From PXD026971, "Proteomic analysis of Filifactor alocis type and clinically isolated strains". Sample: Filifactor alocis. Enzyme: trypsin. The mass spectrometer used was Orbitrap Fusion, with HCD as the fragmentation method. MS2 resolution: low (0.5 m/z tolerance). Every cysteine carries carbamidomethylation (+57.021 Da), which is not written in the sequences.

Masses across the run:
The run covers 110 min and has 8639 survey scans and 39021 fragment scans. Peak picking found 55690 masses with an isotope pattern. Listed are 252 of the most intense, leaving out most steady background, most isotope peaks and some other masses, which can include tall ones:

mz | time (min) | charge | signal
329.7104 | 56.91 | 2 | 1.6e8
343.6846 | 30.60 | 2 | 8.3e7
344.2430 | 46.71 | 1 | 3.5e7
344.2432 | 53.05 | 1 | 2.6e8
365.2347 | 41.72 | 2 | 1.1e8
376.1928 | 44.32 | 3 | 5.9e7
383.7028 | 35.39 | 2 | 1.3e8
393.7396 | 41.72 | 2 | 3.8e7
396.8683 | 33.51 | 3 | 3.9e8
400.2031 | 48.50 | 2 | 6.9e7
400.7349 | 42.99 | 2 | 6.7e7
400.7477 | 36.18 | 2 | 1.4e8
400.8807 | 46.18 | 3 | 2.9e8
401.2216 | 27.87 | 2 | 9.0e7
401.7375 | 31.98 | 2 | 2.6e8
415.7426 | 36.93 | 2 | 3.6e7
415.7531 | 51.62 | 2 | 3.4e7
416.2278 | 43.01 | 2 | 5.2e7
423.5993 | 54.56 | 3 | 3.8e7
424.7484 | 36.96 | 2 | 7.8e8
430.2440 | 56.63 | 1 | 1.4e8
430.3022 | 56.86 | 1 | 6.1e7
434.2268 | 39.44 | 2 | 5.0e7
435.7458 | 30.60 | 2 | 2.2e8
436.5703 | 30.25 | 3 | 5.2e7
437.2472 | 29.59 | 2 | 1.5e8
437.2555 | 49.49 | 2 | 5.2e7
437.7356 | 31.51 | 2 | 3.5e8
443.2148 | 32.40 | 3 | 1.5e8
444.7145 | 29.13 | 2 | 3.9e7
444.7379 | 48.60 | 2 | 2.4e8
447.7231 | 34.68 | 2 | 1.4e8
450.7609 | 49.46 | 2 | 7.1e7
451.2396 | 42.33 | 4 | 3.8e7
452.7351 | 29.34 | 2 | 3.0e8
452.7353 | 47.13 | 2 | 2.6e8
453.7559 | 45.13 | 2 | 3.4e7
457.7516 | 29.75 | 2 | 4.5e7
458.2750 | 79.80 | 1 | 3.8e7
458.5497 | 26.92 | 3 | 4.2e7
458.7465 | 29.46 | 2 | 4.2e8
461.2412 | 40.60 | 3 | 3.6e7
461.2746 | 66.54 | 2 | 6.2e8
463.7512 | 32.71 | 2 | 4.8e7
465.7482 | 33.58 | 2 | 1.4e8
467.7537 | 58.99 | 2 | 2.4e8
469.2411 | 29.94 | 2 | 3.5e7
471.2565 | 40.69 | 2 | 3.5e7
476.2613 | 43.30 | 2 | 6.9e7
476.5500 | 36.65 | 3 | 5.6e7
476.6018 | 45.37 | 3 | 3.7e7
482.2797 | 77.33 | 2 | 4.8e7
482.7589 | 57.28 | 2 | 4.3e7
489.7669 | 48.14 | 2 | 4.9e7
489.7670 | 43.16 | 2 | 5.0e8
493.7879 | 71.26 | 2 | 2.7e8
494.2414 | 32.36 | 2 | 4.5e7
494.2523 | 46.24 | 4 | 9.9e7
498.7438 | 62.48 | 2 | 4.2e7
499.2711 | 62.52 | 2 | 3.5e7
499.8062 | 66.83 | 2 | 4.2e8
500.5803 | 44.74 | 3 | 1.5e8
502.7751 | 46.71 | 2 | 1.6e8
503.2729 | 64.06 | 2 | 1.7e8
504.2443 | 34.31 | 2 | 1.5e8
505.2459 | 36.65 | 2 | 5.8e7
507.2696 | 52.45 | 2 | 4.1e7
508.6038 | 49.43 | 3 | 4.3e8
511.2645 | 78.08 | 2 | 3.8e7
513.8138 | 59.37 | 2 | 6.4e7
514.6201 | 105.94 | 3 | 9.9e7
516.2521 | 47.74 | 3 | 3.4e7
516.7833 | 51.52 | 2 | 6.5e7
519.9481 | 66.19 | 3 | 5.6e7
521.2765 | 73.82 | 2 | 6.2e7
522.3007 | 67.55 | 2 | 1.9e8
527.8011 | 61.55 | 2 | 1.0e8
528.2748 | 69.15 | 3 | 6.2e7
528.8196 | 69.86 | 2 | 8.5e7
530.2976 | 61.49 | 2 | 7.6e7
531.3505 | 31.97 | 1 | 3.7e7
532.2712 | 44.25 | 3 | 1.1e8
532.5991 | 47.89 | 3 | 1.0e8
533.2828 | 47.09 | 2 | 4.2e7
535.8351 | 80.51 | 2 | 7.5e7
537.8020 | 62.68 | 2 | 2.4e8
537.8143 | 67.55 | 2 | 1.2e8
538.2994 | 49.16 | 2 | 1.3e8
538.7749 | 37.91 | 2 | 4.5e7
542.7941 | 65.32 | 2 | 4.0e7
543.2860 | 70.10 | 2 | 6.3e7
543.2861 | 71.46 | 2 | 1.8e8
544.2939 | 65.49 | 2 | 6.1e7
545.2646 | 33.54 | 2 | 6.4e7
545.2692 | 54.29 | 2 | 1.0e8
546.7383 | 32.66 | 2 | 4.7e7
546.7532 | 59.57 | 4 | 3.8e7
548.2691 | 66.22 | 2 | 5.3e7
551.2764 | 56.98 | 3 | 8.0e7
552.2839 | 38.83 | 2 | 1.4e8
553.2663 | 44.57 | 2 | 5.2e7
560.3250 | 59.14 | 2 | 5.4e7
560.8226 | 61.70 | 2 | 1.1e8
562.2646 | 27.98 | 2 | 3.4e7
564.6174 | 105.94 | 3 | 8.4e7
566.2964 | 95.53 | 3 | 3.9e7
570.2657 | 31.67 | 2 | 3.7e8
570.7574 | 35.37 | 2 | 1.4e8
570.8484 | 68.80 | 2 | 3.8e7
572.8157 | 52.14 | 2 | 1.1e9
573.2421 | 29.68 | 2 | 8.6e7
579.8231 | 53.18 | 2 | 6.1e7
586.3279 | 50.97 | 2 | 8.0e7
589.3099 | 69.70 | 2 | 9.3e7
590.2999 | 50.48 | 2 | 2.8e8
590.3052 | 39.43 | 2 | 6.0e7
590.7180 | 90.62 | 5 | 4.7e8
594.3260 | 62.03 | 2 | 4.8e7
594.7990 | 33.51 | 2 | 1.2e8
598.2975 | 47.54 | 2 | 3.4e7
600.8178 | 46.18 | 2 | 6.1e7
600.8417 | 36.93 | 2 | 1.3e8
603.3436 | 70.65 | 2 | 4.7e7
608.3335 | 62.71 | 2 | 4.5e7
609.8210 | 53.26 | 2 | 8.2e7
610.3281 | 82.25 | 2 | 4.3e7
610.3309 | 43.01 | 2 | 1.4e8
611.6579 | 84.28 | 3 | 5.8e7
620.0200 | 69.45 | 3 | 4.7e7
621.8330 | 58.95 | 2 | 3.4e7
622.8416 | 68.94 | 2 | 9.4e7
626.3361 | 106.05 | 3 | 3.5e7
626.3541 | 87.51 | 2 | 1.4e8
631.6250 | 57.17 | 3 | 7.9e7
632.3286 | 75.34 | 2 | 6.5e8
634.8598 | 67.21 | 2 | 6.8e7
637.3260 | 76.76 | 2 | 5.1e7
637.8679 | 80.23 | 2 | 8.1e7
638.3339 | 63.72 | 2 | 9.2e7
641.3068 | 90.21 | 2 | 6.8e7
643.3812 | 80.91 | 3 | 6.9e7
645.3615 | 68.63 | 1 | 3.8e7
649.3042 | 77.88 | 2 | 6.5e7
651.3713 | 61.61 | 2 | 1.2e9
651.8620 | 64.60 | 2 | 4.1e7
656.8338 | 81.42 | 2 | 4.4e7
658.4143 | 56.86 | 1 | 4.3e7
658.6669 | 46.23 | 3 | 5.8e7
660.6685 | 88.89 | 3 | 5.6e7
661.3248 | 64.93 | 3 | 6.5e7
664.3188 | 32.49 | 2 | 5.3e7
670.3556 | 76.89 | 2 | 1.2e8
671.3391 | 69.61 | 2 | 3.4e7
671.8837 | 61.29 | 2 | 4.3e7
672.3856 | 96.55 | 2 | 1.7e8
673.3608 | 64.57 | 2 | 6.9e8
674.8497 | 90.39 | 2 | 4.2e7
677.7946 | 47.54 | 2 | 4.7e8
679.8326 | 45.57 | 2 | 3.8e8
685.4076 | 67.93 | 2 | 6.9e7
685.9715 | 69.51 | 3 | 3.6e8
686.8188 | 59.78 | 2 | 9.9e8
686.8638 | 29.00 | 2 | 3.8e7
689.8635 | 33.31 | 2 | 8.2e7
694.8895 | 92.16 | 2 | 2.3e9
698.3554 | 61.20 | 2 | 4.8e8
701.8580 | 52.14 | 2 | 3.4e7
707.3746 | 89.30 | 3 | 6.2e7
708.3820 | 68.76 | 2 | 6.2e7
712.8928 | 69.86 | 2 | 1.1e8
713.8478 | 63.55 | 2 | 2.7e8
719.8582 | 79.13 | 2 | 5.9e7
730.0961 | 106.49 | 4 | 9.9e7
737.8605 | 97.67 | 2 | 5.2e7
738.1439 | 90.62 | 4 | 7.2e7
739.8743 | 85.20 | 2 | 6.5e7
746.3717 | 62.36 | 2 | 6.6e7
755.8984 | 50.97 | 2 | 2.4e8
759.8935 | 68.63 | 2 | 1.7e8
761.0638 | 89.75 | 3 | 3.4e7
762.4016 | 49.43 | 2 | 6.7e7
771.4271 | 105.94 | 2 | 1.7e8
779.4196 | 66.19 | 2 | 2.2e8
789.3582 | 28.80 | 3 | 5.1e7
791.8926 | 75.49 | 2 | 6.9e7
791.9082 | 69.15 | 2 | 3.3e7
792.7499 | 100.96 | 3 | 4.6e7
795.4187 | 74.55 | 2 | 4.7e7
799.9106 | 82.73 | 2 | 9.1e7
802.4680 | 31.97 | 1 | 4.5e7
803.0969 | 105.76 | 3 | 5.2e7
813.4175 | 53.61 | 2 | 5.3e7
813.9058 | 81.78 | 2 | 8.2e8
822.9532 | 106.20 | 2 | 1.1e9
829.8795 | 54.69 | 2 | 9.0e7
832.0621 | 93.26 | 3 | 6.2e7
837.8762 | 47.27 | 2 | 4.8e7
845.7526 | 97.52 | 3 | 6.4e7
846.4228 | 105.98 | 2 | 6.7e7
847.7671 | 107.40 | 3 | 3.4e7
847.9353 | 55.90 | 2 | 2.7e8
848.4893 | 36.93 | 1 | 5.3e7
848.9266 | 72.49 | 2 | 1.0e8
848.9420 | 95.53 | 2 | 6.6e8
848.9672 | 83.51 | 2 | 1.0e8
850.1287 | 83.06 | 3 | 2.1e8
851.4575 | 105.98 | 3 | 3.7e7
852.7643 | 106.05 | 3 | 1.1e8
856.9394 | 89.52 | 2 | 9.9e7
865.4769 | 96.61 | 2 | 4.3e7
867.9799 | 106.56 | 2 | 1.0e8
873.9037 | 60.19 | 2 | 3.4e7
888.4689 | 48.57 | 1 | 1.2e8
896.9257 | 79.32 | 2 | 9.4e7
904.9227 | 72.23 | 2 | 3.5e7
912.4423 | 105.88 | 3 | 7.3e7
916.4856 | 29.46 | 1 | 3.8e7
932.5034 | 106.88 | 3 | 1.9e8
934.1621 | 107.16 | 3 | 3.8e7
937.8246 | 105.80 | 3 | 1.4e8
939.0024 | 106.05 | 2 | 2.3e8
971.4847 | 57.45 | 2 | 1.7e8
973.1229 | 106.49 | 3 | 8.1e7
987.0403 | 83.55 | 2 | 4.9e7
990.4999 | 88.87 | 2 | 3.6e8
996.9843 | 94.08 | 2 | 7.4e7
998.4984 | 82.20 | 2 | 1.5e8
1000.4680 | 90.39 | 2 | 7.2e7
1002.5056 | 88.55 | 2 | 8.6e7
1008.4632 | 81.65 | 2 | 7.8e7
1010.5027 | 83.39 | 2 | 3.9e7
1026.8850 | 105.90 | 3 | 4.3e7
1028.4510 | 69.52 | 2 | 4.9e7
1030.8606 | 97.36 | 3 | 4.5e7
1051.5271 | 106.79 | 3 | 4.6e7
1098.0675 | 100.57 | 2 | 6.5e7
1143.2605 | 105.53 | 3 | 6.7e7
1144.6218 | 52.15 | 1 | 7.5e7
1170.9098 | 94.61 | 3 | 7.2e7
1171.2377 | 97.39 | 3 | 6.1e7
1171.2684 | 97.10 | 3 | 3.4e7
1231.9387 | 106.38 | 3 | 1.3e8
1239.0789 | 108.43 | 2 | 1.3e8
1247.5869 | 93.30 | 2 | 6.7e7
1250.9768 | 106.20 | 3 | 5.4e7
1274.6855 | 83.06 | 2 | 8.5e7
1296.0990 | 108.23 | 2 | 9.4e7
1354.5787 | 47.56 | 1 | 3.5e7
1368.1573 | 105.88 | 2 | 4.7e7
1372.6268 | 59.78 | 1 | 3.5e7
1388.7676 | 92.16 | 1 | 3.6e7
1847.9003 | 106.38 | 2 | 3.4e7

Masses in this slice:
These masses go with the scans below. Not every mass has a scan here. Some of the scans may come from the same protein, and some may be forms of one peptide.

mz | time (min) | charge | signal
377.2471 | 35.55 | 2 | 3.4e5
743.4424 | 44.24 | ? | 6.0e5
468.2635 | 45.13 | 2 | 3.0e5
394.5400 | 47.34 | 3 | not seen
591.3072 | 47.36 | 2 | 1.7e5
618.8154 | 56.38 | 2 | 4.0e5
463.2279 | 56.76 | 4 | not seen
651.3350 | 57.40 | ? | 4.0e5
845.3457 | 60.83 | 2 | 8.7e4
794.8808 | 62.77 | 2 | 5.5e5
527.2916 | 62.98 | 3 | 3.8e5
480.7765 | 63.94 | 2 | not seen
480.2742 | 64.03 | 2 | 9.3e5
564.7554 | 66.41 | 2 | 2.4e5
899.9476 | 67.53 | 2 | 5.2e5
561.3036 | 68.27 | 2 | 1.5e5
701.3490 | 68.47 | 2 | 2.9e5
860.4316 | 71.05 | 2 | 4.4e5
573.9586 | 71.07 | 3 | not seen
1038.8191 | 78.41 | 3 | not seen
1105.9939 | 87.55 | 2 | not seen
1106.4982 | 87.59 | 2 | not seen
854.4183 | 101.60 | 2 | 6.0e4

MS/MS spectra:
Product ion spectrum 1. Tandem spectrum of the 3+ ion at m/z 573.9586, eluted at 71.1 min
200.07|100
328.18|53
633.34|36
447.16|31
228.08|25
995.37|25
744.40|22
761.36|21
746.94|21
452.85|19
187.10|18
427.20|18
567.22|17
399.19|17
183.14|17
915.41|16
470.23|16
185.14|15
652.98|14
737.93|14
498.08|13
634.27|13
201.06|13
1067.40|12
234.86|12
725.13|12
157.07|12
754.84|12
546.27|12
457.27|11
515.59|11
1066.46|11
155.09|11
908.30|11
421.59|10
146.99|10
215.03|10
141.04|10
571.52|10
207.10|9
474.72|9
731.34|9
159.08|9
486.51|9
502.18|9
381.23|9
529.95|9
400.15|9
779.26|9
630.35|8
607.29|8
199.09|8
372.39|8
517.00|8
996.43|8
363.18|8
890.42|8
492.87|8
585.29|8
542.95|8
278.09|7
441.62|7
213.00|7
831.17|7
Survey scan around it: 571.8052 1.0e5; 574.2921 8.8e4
Assignments: 146.99 y1, 200.07 a2, 228.08 b2, 278.09 b5++, 363.18 b7++, 381.23 y7++, 447.16 y4, 498.08 y9++, 546.27 y5, 633.34 y6, 634.27 y6 M+1, 737.93 b14++ or y14-H2O++, 746.94 y14++, 761.36 y7, 890.42 y8-H2O, 908.30 y8, 995.37 y9, 996.43 y9 M+1, 1066.46 y10
Proposed peptide: NIPDDVASFQSVSNVK
Conf.: 99%
Close rivals: n/a

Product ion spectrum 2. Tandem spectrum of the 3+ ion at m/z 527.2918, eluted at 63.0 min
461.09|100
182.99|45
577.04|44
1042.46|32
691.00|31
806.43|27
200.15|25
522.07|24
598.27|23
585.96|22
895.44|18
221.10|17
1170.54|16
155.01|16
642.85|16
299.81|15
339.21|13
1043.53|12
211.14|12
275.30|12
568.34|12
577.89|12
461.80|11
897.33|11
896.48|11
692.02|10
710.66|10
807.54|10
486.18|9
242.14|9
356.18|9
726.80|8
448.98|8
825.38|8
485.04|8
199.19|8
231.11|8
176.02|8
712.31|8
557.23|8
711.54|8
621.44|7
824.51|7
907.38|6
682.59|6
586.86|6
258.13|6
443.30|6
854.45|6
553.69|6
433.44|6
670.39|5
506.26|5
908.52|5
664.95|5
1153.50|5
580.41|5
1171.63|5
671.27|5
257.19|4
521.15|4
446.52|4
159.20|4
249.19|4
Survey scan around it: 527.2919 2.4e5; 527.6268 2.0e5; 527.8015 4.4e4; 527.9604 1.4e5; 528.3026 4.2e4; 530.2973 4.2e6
Assignments: 200.15 b3, 231.11 y4++, 257.19 y2-H2O, 258.13 y2-NH3, 356.18 y6++, 461.09 y4, 522.07 y9++, 577.04 y10-H2O++, 585.96 y10++, 598.27 y5, 642.85 y11++, 691.00 y12++, 726.80 y13++, 806.43 y7-H2O, 807.54 y7-H2O M+1, 824.51 y7, 895.44 y8, 896.48 y8 M+1, 1042.46 y9, 1043.53 y9 M+1, 1153.50 y10-NH3, 1170.54 y10, 1171.63 y10 M+1
Proposed peptide: GAAPIQFALLHGEQK
Conf.: 99%
Close rivals: n/a

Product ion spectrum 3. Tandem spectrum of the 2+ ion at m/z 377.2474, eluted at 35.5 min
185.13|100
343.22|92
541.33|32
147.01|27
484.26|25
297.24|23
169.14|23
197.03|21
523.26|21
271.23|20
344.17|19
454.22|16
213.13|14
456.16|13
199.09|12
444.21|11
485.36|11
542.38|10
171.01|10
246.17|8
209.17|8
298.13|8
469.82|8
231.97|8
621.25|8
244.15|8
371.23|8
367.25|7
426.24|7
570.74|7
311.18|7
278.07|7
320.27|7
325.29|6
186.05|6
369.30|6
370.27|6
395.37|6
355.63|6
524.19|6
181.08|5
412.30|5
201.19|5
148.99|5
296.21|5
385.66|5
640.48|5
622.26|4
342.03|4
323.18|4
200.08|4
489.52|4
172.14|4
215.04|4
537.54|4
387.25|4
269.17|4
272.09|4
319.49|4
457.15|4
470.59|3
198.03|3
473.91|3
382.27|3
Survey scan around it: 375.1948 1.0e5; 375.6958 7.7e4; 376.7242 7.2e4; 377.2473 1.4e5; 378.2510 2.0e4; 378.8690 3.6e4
Assignments: 147.01 y1, 185.13 a2, 213.13 b2, 246.17 y2, 271.23 y5++, 343.22 y3, 426.24 y4-H2O, 444.21 y4, 523.26 y5-H2O, 541.33 y5, 542.38 y5 M+1, 640.48 y6
Proposed peptide: LVPTPVK
Conf.: 95%
Close rivals: n/a

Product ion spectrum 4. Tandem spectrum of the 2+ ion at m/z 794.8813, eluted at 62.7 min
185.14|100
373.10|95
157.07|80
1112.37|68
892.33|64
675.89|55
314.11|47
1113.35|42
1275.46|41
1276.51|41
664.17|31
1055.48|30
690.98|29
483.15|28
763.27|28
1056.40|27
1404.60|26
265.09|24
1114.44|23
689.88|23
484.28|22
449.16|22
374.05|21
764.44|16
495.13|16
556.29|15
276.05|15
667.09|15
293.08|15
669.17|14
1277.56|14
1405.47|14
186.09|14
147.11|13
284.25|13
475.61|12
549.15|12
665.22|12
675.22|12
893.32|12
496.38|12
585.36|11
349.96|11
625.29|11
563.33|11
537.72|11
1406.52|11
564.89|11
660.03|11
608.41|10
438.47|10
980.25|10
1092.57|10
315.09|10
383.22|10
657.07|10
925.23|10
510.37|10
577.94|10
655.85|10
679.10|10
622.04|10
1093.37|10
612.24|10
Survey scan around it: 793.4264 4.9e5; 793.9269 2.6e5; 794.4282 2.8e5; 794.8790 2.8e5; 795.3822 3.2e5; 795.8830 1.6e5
Assignments: 147.11 y1, 157.07 a2, 185.14 b2, 276.05 y2, 314.11 b3, 373.10 y3, 374.05 y3 M+1, 449.16 a4, 483.15 y4-H2O, 664.17 y5, 665.22 y5 M+1, 679.10 b6-H2O, 763.27 y6, 764.44 y6 M+1, 892.33 y7, 893.32 y7 M+1, 925.23 b8, 1055.48 y8, 1112.37 y9, 1113.35 y9 M+1, 1275.46 y10, 1276.51 y10 M+1, 1404.60 y11, 1405.47 y11 M+1
Proposed peptide: ALEYGYEVYQPEK
Conf.: 99%
Close rivals: n/a

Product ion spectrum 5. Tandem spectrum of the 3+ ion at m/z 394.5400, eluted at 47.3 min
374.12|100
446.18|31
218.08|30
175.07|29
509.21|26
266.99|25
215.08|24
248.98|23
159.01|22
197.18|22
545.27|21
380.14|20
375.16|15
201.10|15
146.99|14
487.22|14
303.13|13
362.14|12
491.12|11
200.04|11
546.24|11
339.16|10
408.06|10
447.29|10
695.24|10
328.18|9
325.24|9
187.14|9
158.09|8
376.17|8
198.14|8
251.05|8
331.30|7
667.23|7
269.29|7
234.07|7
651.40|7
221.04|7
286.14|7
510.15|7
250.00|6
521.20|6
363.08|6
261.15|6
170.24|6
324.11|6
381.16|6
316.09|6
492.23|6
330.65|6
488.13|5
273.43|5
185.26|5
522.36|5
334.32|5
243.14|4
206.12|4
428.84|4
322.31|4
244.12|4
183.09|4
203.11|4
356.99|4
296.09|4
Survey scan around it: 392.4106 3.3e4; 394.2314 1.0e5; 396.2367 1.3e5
Assignments: 159.01 imm(W), 175.07 y1, 266.99 b2, 303.13 y2, 339.16 b5-H2O++, 362.14 b3-H2O, 374.12 y3, 375.16 y3 M+1, 380.14 b3, 381.16 b3 M+1, 487.22 y4, 488.13 y4 M+1, 491.12 b4-H2O, 509.21 b4, 510.15 b4 M+1, 695.24 b5
Proposed peptide: EHLEWIAQR
Conf.: 99%
Close rivals: n/a

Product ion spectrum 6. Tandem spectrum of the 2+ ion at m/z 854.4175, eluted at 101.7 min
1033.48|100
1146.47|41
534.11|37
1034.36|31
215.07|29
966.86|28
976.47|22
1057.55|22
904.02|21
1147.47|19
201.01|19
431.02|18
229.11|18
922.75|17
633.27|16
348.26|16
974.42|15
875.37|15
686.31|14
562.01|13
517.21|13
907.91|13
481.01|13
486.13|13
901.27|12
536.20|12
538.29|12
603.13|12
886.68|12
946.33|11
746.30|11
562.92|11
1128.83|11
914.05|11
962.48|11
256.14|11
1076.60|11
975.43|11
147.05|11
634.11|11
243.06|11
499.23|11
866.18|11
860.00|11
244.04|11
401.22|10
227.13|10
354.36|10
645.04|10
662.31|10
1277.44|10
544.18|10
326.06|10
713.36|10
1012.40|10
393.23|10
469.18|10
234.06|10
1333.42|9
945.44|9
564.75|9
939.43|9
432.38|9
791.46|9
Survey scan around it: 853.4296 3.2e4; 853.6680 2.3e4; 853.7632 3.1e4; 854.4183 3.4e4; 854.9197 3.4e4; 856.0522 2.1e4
Assignments: 147.05 y1, 201.01 a2, 229.11 b2, 234.06 y2, 348.26 y3, 431.02 b4, 517.21 y4-NH3 or y9++, 534.11 y4, 544.18 b5-H2O, 562.01 b5, 633.27 y5, 746.30 y6, 875.37 y7, 962.48 b9, 976.47 y8, 1033.48 y9, 1034.36 y9 M+1, 1057.55 b10-H2O, 1146.47 y10, 1147.47 y10 M+1, 1277.44 y11
Proposed peptide: DLSDMLGTEIVWNSK
Conf.: 99%
Close rivals: n/a

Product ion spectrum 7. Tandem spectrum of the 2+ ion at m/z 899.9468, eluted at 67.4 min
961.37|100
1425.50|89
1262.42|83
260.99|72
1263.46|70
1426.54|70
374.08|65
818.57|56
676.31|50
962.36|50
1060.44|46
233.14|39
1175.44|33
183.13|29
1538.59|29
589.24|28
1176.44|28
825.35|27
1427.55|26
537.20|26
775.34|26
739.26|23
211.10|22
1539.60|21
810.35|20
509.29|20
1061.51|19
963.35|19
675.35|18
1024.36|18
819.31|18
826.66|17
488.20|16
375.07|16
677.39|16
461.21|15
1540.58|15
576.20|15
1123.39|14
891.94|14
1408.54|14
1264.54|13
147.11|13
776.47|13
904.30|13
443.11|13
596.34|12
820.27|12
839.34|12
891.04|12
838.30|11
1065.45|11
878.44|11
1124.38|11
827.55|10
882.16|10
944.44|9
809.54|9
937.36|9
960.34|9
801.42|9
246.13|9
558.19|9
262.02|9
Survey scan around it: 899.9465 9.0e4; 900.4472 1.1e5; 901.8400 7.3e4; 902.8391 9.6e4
Assignments: 147.11 y1, 233.14 a2, 260.99 b2, 374.08 y3 or b3, 488.20 y4, 537.20 b4, 589.24 y5, 676.31 y6, 677.39 y6 M+1, 739.26 b6, 775.34 y7, 776.47 y7 M+1, 810.35 a7, 818.57 y15++, 838.30 b7, 891.04 parent-H2O++, 904.30 y8, 961.37 y9, 962.36 y9 M+1, 1024.36 b9, 1060.44 y10, 1061.51 y10 M+1, 1123.39 b10, 1124.38 b10 M+1, 1175.44 y11, 1176.44 y11 M+1, 1262.42 y12, 1263.46 y12 M+1, 1408.54 b13-NH3 or y13-NH3, 1425.50 y13 or b13, 1538.59 y14, 1539.60 b14, 1540.58 b14 M+1
Proposed peptide: YPIYSDVGEVSTNNLK
Conf.: 99%
Close rivals: n/a

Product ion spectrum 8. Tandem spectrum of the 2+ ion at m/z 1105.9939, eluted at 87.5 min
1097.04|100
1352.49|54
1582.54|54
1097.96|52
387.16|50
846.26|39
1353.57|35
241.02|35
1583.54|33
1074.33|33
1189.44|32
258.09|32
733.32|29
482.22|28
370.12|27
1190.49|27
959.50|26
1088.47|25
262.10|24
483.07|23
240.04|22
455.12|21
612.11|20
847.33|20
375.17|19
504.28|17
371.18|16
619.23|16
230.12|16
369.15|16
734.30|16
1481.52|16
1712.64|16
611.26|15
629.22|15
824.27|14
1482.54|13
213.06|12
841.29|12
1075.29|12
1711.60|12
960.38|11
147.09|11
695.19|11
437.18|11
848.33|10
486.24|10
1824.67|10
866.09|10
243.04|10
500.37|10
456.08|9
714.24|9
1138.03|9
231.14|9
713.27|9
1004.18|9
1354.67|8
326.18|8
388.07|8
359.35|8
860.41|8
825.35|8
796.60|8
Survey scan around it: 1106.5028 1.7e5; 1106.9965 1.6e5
Assignments: 147.09 y1, 230.12 a2, 240.04 b2-H2O, 241.02 b2-NH3, 258.09 b2, 262.10 y2, 369.15 b3-H2O, 370.12 b3-NH3, 375.17 y3, 387.16 b3, 388.07 b3 M+1, 482.22 b4-H2O, 486.24 y4-H2O, 500.37 b4, 504.28 y4, 611.26 b5-H2O, 612.11 b5-NH3, 619.23 y5, 629.22 b5, 713.27 b6-NH3, 733.32 y6, 734.30 y6 M+1, 841.29 b7-H2O, 846.26 y7, 847.33 y7 M+1, 959.50 y8, 960.38 y8 M+1, 1004.18 b8-H2O, 1074.33 y9, 1075.29 y9 M+1, 1097.04 parent-H2O++, 1189.44 y10, 1190.49 y10 M+1, 1352.49 y11, 1353.57 y11 M+1, 1481.52 y12, 1482.54 y12 M+1, 1582.54 y13, 1583.54 y13 M+1, 1711.60 y14, 1824.67 y15
Proposed peptide: QEELETEYDDLLNDEIDK
Conf.: 99%
Close rivals: n/a

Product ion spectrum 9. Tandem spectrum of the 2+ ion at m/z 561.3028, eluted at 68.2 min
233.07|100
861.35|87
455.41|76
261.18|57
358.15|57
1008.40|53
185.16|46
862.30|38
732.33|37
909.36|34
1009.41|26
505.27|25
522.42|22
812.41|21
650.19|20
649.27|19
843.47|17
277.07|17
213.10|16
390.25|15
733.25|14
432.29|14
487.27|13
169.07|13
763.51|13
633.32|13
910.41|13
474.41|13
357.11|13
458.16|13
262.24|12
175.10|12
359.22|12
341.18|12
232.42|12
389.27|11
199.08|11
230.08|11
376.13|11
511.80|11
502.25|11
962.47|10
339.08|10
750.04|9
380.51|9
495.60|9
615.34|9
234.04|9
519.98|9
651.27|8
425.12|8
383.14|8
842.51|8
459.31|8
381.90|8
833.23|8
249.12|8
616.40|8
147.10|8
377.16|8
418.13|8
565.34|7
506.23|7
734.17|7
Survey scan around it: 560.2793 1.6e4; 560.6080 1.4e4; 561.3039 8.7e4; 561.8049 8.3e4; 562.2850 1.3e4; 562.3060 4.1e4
Assignments: 147.10 y1, 233.07 a2, 261.18 y2 or b2, 341.18 y3-NH3, 358.15 y3, 359.22 y3 M+1, 390.25 b3, 505.27 y4, 506.23 y4 M+1, 633.32 y5, 732.33 y6, 733.25 y6 M+1, 843.47 b7-H2O or y7-H2O, 861.35 y7, 862.30 y7 M+1, 1008.40 y8, 1009.41 y8 M+1
Proposed peptide: IFEVQFPNK
Conf.: 99%
Close rivals: n/a

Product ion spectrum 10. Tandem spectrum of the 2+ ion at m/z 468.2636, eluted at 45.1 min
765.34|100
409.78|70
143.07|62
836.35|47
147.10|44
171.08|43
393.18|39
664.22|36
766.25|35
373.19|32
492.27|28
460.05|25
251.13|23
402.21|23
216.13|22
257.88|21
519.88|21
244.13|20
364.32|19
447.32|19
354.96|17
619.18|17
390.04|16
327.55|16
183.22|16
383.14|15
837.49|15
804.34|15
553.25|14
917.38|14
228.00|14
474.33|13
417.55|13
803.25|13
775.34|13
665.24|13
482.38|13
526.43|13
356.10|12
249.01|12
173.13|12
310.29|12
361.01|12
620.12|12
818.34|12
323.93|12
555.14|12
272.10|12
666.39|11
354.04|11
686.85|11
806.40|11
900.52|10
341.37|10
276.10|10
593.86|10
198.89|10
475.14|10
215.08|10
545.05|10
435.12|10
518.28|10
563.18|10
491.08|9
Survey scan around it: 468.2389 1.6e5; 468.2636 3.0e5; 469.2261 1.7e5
Assignments: 143.07 a2, 147.10 y1, 171.08 b2, 244.13 a3, 272.10 b3, 383.14 y7++, 393.18 y3, 492.27 y4, 664.22 y6, 665.24 y6 M+1, 765.34 y7, 766.25 y7 M+1, 818.34 y8-H2O, 836.35 y8, 837.49 y8 M+1
Proposed peptide: VATGDVFVK
Conf.: 90%
Close rivals: n/a

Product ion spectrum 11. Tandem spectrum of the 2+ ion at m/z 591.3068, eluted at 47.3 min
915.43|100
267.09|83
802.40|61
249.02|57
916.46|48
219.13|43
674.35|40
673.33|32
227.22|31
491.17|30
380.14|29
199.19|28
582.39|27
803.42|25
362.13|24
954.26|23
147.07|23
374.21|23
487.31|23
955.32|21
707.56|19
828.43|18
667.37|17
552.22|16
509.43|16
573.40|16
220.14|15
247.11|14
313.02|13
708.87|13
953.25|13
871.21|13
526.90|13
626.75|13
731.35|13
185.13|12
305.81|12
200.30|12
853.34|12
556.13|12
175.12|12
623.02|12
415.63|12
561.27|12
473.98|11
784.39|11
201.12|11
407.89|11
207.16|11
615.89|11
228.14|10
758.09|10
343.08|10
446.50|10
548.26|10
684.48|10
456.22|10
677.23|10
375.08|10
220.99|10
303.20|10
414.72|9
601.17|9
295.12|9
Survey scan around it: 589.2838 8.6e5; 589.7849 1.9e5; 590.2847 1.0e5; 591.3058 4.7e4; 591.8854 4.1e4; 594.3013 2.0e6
The same neutral mass as scan 5, in a different charge state and at about the same time. Recurring here: that scan's b2, b3, y1, y2, y3 and y4.
Assignments: 175.12 y1, 249.02 b2-H2O, 267.09 b2, 303.20 y2, 362.13 b3-H2O, 374.21 y3, 380.14 b3, 487.31 y4, 491.17 b4-H2O, 526.90 y8++, 582.39 parent-H2O++, 673.33 y5, 677.23 b5-H2O, 784.39 y6-H2O, 802.40 y6, 803.42 y6 M+1, 915.43 y7, 916.46 y7 M+1
Proposed peptide: EHLEWIAQR
Conf.: 99%
Close rivals: n/a

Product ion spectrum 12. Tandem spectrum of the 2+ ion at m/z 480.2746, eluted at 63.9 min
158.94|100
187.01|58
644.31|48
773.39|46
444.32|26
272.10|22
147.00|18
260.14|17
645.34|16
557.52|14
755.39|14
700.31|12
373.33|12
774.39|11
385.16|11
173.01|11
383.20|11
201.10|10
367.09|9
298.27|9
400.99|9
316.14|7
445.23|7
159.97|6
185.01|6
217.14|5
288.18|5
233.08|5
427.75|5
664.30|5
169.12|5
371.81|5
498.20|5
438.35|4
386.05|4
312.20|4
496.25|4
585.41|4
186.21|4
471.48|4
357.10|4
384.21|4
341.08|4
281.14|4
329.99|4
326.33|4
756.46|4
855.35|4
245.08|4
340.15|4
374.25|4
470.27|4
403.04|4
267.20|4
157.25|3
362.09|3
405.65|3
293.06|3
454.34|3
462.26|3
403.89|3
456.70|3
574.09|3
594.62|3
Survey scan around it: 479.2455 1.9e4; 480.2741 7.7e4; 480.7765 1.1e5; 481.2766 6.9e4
Assignments: 147.00 y1, 158.94 a2, 169.12 b2-H2O, 187.01 b2, 260.14 y2, 288.18 a3, 316.14 b3, 373.33 y3, 374.25 y3 M+1, 385.16 b4-H2O, 403.04 b4, 444.32 y4, 445.23 y4 M+1, 498.20 b5-H2O, 557.52 y5, 644.31 y6, 645.34 y6 M+1, 700.31 b7, 755.39 y7-H2O, 773.39 y7, 774.39 y7 M+1
Proposed peptide: DAESIALLK
Conf.: 99%
Close rivals: n/a

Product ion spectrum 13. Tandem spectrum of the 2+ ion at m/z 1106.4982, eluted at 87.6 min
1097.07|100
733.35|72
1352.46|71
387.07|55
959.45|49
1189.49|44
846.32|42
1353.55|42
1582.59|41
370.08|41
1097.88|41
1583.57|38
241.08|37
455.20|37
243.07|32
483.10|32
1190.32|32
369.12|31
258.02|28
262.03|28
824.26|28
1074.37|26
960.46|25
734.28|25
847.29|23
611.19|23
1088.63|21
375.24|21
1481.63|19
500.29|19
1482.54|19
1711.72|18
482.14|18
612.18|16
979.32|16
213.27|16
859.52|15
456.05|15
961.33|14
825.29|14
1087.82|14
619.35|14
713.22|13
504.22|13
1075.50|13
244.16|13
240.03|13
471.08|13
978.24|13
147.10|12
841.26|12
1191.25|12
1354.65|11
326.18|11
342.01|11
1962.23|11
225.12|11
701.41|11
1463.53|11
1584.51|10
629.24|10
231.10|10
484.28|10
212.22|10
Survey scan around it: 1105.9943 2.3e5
Assignments: 147.10 y1, 240.03 b2-H2O, 241.08 b2-NH3, 258.02 b2, 262.03 y2, 369.12 b3-H2O, 370.08 b3-NH3, 375.24 y3, 387.07 b3, 482.14 b4-H2O, 483.10 b4-NH3, 484.28 b4-NH3 M+1, 500.29 b4, 504.22 y4, 611.19 b5-H2O, 619.35 y5, 629.24 b5, 713.22 b6-NH3, 733.35 y6, 734.28 y6 M+1, 841.26 b7-H2O, 846.32 y7, 847.29 y7 M+1, 959.45 y8, 960.46 y8 M+1, 1074.37 y9, 1075.50 y9 M+1, 1097.07 parent-H2O++, 1189.49 y10, 1190.32 y10 M+1, 1352.46 y11, 1353.55 y11 M+1, 1463.53 y12-H2O, 1481.63 y12, 1482.54 y12 M+1, 1582.59 y13, 1583.57 y13 M+1, 1711.72 y14
Proposed peptide: QEELETEYDDLLNDEIDK isolated at M+1
Conf.: 99%
Close rivals: n/a

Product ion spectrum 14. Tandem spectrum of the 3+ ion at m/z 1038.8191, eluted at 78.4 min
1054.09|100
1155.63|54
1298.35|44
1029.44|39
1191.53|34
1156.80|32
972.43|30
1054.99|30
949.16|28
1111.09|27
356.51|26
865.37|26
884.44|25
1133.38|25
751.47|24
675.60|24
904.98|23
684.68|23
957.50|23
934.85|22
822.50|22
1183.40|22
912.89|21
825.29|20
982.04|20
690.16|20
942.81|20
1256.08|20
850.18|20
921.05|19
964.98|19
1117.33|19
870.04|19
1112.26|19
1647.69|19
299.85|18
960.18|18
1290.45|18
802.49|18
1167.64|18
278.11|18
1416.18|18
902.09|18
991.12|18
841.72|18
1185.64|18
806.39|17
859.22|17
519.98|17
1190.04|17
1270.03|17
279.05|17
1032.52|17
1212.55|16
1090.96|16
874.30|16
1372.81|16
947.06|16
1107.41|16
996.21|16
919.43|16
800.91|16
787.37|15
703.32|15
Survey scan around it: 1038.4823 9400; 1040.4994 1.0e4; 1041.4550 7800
Assignments: no assignments
Proposed peptide: no confident match

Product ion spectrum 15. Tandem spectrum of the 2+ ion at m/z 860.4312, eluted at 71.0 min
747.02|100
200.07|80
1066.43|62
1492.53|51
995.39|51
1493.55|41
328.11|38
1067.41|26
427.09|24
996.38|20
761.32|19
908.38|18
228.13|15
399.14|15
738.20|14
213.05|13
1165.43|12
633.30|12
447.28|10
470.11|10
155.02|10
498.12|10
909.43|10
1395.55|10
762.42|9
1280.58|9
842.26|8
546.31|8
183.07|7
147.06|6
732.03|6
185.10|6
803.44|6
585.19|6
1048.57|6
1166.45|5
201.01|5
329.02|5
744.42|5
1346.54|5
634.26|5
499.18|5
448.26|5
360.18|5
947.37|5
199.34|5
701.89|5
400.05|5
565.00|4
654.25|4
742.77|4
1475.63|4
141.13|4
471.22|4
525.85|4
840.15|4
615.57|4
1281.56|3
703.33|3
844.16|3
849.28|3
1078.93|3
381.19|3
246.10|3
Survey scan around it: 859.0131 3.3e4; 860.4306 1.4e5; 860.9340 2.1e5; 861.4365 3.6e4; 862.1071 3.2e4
Same neutral mass as scan 1, at another charge and at about the same time. Shared peaks include that scan's y5, y6, y7, y8, y9, y9++, y10 and y14++.
Assignments: 147.06 y1, 200.07 a2, 228.13 b2, 246.10 y2, 360.18 y3, 447.28 y4, 498.12 y9++, 546.31 y5, 633.30 y6, 634.26 y6 M+1, 654.25 b6, 744.42 y7-NH3, 747.02 y14++, 761.32 y7, 762.42 y7 M+1, 803.44 y15++, 908.38 y8, 909.43 y8 M+1, 995.39 y9, 996.38 y9 M+1, 1048.57 y10-H2O, 1066.43 y10, 1067.41 y10 M+1, 1165.43 y11, 1166.45 y11 M+1, 1280.58 y12, 1281.56 y12 M+1, 1395.55 y13, 1475.63 y14-NH3, 1492.53 y14, 1493.55 y14 M+1
Proposed peptide: NIPDDVASFQSVSNVK
Conf.: 99%
Close rivals: n/a

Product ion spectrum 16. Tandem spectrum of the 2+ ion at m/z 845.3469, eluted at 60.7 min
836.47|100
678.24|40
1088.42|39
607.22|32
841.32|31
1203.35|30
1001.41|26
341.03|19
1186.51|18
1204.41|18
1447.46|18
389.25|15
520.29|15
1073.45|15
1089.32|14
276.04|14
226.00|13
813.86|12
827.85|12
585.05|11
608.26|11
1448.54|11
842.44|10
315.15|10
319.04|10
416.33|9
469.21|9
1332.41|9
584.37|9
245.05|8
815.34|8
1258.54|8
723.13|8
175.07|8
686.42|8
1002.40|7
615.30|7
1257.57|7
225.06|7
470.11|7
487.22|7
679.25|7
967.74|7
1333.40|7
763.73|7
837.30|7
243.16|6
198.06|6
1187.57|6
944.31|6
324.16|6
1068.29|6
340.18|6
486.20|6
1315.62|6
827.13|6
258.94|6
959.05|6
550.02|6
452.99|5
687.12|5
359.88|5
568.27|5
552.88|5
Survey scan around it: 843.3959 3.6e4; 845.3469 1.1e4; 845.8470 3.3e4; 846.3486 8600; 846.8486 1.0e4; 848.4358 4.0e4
Assignments: 175.07 y1, 225.06 b2-H2O, 226.00 b2-NH3, 243.16 b2, 258.94 y2-NH3, 276.04 y2, 340.18 b3-H2O, 341.03 b3-NH3, 389.25 y3, 469.21 b4-H2O, 487.22 b4, 520.29 y4, 585.05 b5-NH3, 607.22 y5, 608.26 y5 M+1, 678.24 y6, 679.25 y6 M+1, 836.47 parent-H2O++, 841.32 y7, 842.44 y7 M+1, 1001.41 y8, 1002.40 y8 M+1, 1088.42 y9, 1089.32 y9 M+1, 1203.35 y10, 1204.41 y10 M+1, 1332.41 y11, 1333.40 y11 M+1, 1447.46 y12, 1448.54 y12 M+1
Proposed peptide: QNDEDSCYASMLTR
Conf.: 99%
Close rivals: n/a

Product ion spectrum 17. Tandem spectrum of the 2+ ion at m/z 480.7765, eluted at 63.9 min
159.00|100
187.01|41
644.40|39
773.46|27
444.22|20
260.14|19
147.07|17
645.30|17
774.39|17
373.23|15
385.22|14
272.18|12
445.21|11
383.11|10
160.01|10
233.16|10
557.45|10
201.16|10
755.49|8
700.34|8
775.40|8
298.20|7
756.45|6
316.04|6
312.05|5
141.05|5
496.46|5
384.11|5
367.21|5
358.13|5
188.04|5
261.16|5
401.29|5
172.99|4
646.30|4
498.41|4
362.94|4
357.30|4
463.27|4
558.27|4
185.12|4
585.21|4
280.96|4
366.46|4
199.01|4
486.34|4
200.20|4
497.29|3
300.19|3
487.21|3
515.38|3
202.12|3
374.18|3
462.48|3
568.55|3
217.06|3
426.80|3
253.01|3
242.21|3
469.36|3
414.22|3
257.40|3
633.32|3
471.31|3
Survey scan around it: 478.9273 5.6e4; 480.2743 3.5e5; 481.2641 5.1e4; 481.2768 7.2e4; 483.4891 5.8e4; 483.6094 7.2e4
Assignments: 147.07 y1, 159.00 a2, 187.01 b2, 242.21 y2-H2O, 260.14 y2, 316.04 b3, 373.23 y3, 374.18 y3 M+1, 444.22 y4, 557.45 y5, 558.27 y5 M+1, 644.40 y6, 645.30 y6 M+1, 700.34 b7, 755.49 y7-H2O, 773.46 y7, 774.39 y7 M+1
Proposed peptide: DAESIALLK isolated at M+1
Conf.: 99%
Close rivals: n/a

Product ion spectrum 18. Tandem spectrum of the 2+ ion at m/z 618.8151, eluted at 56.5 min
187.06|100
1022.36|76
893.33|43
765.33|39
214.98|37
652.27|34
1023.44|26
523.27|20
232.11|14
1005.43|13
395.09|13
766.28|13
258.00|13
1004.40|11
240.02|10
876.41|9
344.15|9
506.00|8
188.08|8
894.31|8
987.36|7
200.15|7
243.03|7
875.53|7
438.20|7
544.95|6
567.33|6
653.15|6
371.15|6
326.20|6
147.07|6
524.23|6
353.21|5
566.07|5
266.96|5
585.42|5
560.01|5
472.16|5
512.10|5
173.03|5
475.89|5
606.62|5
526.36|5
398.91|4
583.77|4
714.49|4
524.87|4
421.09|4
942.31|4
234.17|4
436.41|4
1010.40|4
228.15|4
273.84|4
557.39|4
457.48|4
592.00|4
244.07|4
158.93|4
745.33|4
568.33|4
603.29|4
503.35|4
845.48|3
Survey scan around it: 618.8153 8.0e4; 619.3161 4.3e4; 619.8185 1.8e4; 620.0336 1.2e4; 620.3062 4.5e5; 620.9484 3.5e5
Assignments: 187.06 a2, 214.98 b2, 232.11 y2, 326.20 b3-H2O, 344.15 b3, 395.09 y3, 472.16 b4, 523.27 y4, 524.23 y4 M+1, 567.33 b5-H2O, 585.42 b5, 652.27 y5, 653.15 y5 M+1, 765.33 y6, 766.28 y6 M+1, 876.41 y7-NH3, 893.33 y7, 894.31 y7 M+1, 987.36 b8-H2O, 1004.40 y8-H2O, 1005.43 b8, 1022.36 y8, 1023.44 y8 M+1
Proposed peptide: TLEQLEQYGR
Conf.: 99%
Close rivals: n/a

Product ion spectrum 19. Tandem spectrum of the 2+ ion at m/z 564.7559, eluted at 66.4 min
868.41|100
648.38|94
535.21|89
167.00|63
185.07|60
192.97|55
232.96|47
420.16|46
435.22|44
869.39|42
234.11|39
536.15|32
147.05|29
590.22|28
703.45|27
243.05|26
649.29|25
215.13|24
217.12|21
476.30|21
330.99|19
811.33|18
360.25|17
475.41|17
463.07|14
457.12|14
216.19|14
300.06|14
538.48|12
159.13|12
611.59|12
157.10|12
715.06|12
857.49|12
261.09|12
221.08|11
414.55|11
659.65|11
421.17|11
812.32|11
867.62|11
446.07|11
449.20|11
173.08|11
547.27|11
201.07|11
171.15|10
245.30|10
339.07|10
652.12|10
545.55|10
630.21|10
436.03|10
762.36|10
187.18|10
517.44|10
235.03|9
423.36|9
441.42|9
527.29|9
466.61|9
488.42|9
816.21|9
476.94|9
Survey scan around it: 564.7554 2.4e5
Assignments: 147.05 y1, 159.13 imm(W), 217.12 y2-NH3, 232.96 a2, 243.05 b2-H2O, 261.09 b2, 300.06 b3-H2O, 420.16 y3, 421.17 y3 M+1, 463.07 b4-H2O, 535.21 y4, 536.15 y4 M+1, 648.38 y5, 649.29 y5 M+1, 811.33 y6, 812.32 y6 M+1, 868.41 y7, 869.39 y7 M+1
Proposed peptide: EMGYIDWSK
Conf.: 99%
Close rivals: n/a

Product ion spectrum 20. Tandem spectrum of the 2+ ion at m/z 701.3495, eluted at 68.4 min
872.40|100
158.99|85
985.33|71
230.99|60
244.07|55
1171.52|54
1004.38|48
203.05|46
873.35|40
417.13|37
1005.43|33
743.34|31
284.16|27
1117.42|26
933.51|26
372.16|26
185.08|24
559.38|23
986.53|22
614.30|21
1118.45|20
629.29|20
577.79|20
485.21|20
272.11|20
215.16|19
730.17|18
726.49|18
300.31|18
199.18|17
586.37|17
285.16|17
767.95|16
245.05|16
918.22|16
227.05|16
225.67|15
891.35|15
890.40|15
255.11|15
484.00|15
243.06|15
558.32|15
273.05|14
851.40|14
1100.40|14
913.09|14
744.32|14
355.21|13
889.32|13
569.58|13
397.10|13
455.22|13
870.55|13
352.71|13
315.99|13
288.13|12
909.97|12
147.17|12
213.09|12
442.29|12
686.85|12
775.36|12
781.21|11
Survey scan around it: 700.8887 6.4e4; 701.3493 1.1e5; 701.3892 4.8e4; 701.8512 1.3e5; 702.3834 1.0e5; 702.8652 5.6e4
Assignments: 147.17 y1, 158.99 imm(W), 203.05 a2, 213.09 b2-H2O, 227.05 y2-NH3, 230.99 b2, 244.07 y2, 372.16 y3, 417.13 b3, 485.21 y4, 586.37 y9++, 614.30 y5, 743.34 y6, 744.32 y6 M+1, 872.40 y7, 873.35 y7 M+1, 889.32 a7, 985.33 y8, 986.53 y8 M+1, 1171.52 y9
Proposed peptide: TEWLEEEIQPK
Conf.: 99%
Close rivals: n/a

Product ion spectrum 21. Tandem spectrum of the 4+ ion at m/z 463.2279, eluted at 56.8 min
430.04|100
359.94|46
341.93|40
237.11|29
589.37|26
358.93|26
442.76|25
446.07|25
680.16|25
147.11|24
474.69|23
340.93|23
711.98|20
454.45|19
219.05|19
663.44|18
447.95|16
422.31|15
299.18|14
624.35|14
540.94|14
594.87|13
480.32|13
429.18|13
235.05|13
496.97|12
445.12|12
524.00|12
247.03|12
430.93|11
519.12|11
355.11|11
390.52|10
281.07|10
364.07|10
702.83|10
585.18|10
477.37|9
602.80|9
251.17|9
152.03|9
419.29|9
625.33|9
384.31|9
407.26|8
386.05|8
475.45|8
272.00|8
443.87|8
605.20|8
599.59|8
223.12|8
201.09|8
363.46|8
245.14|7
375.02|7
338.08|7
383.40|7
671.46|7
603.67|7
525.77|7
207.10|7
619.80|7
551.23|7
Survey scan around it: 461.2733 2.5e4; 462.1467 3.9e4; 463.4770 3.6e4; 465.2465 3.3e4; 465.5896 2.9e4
Assignments: no assignments
Proposed peptide: unassigned

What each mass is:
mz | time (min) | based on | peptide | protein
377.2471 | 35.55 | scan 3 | LVPTPVK | fmt
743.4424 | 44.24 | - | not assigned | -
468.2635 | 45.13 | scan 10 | VATGDVFVK | fmt
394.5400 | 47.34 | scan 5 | EHLEWIAQR | Tetratricopeptide repeat domain protein (D6GT80)
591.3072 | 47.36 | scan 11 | EHLEWIAQR | Tetratricopeptide repeat domain protein (D6GT80)
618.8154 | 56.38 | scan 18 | TLEQLEQYGR | fmt
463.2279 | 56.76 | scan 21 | not assigned | -
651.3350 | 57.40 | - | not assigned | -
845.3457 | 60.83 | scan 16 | QNDEDSCYASMLTR | fmt
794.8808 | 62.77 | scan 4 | ALEYGYEVYQPEK | fmt
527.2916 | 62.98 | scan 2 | GAAPIQFALLHGEQK | fmt
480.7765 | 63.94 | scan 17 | DAESIALLK isolated at M+1 | fmt
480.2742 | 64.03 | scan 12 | DAESIALLK | fmt
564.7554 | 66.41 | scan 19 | EMGYIDWSK | fmt
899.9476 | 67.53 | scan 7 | YPIYSDVGEVSTNNLK | SCP-like protein (D6GPI7)
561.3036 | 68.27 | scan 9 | IFEVQFPNK | fmt
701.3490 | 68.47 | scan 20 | TEWLEEEIQPK | SCP-like protein (D6GPI7)
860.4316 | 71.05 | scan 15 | NIPDDVASFQSVSNVK | SCP-like protein (D6GPI7)
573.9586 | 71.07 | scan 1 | NIPDDVASFQSVSNVK | SCP-like protein (D6GPI7)
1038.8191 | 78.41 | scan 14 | not assigned | -
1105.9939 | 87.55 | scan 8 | QEELETEYDDLLNDEIDK | Tetratricopeptide repeat domain protein (D6GT80)
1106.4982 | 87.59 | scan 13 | QEELETEYDDLLNDEIDK isolated at M+1 | Tetratricopeptide repeat domain protein (D6GT80)
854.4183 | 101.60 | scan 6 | DLSDMLGTEIVWNSK | SCP-like protein (D6GPI7)

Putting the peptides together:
- Scans 1, 6, 7, 15 and 20: 4 peptides of SCP-like protein (HMPREF0389_00607, D6GPI7). These scans cover residues 42-57, 96-111, 145-159 and 177-187 of its 319 residues.
- Scans 2, 3, 4, 9, 10, 12, 16, 17, 18 and 19: 9 peptides of Methionyl-tRNA formyltransferase (fmt, D6GQM7). These scans cover residues 43-49, 52-64, 67-75, 116-130, 179-188, 195-217 and 274-291 of its 317 residues.
- Scans 5, 8, 11 and 13: 2 peptides of Tetratricopeptide repeat domain protein (HMPREF0389_01318, D6GT80). These scans cover residues 61-87 of its 102 residues.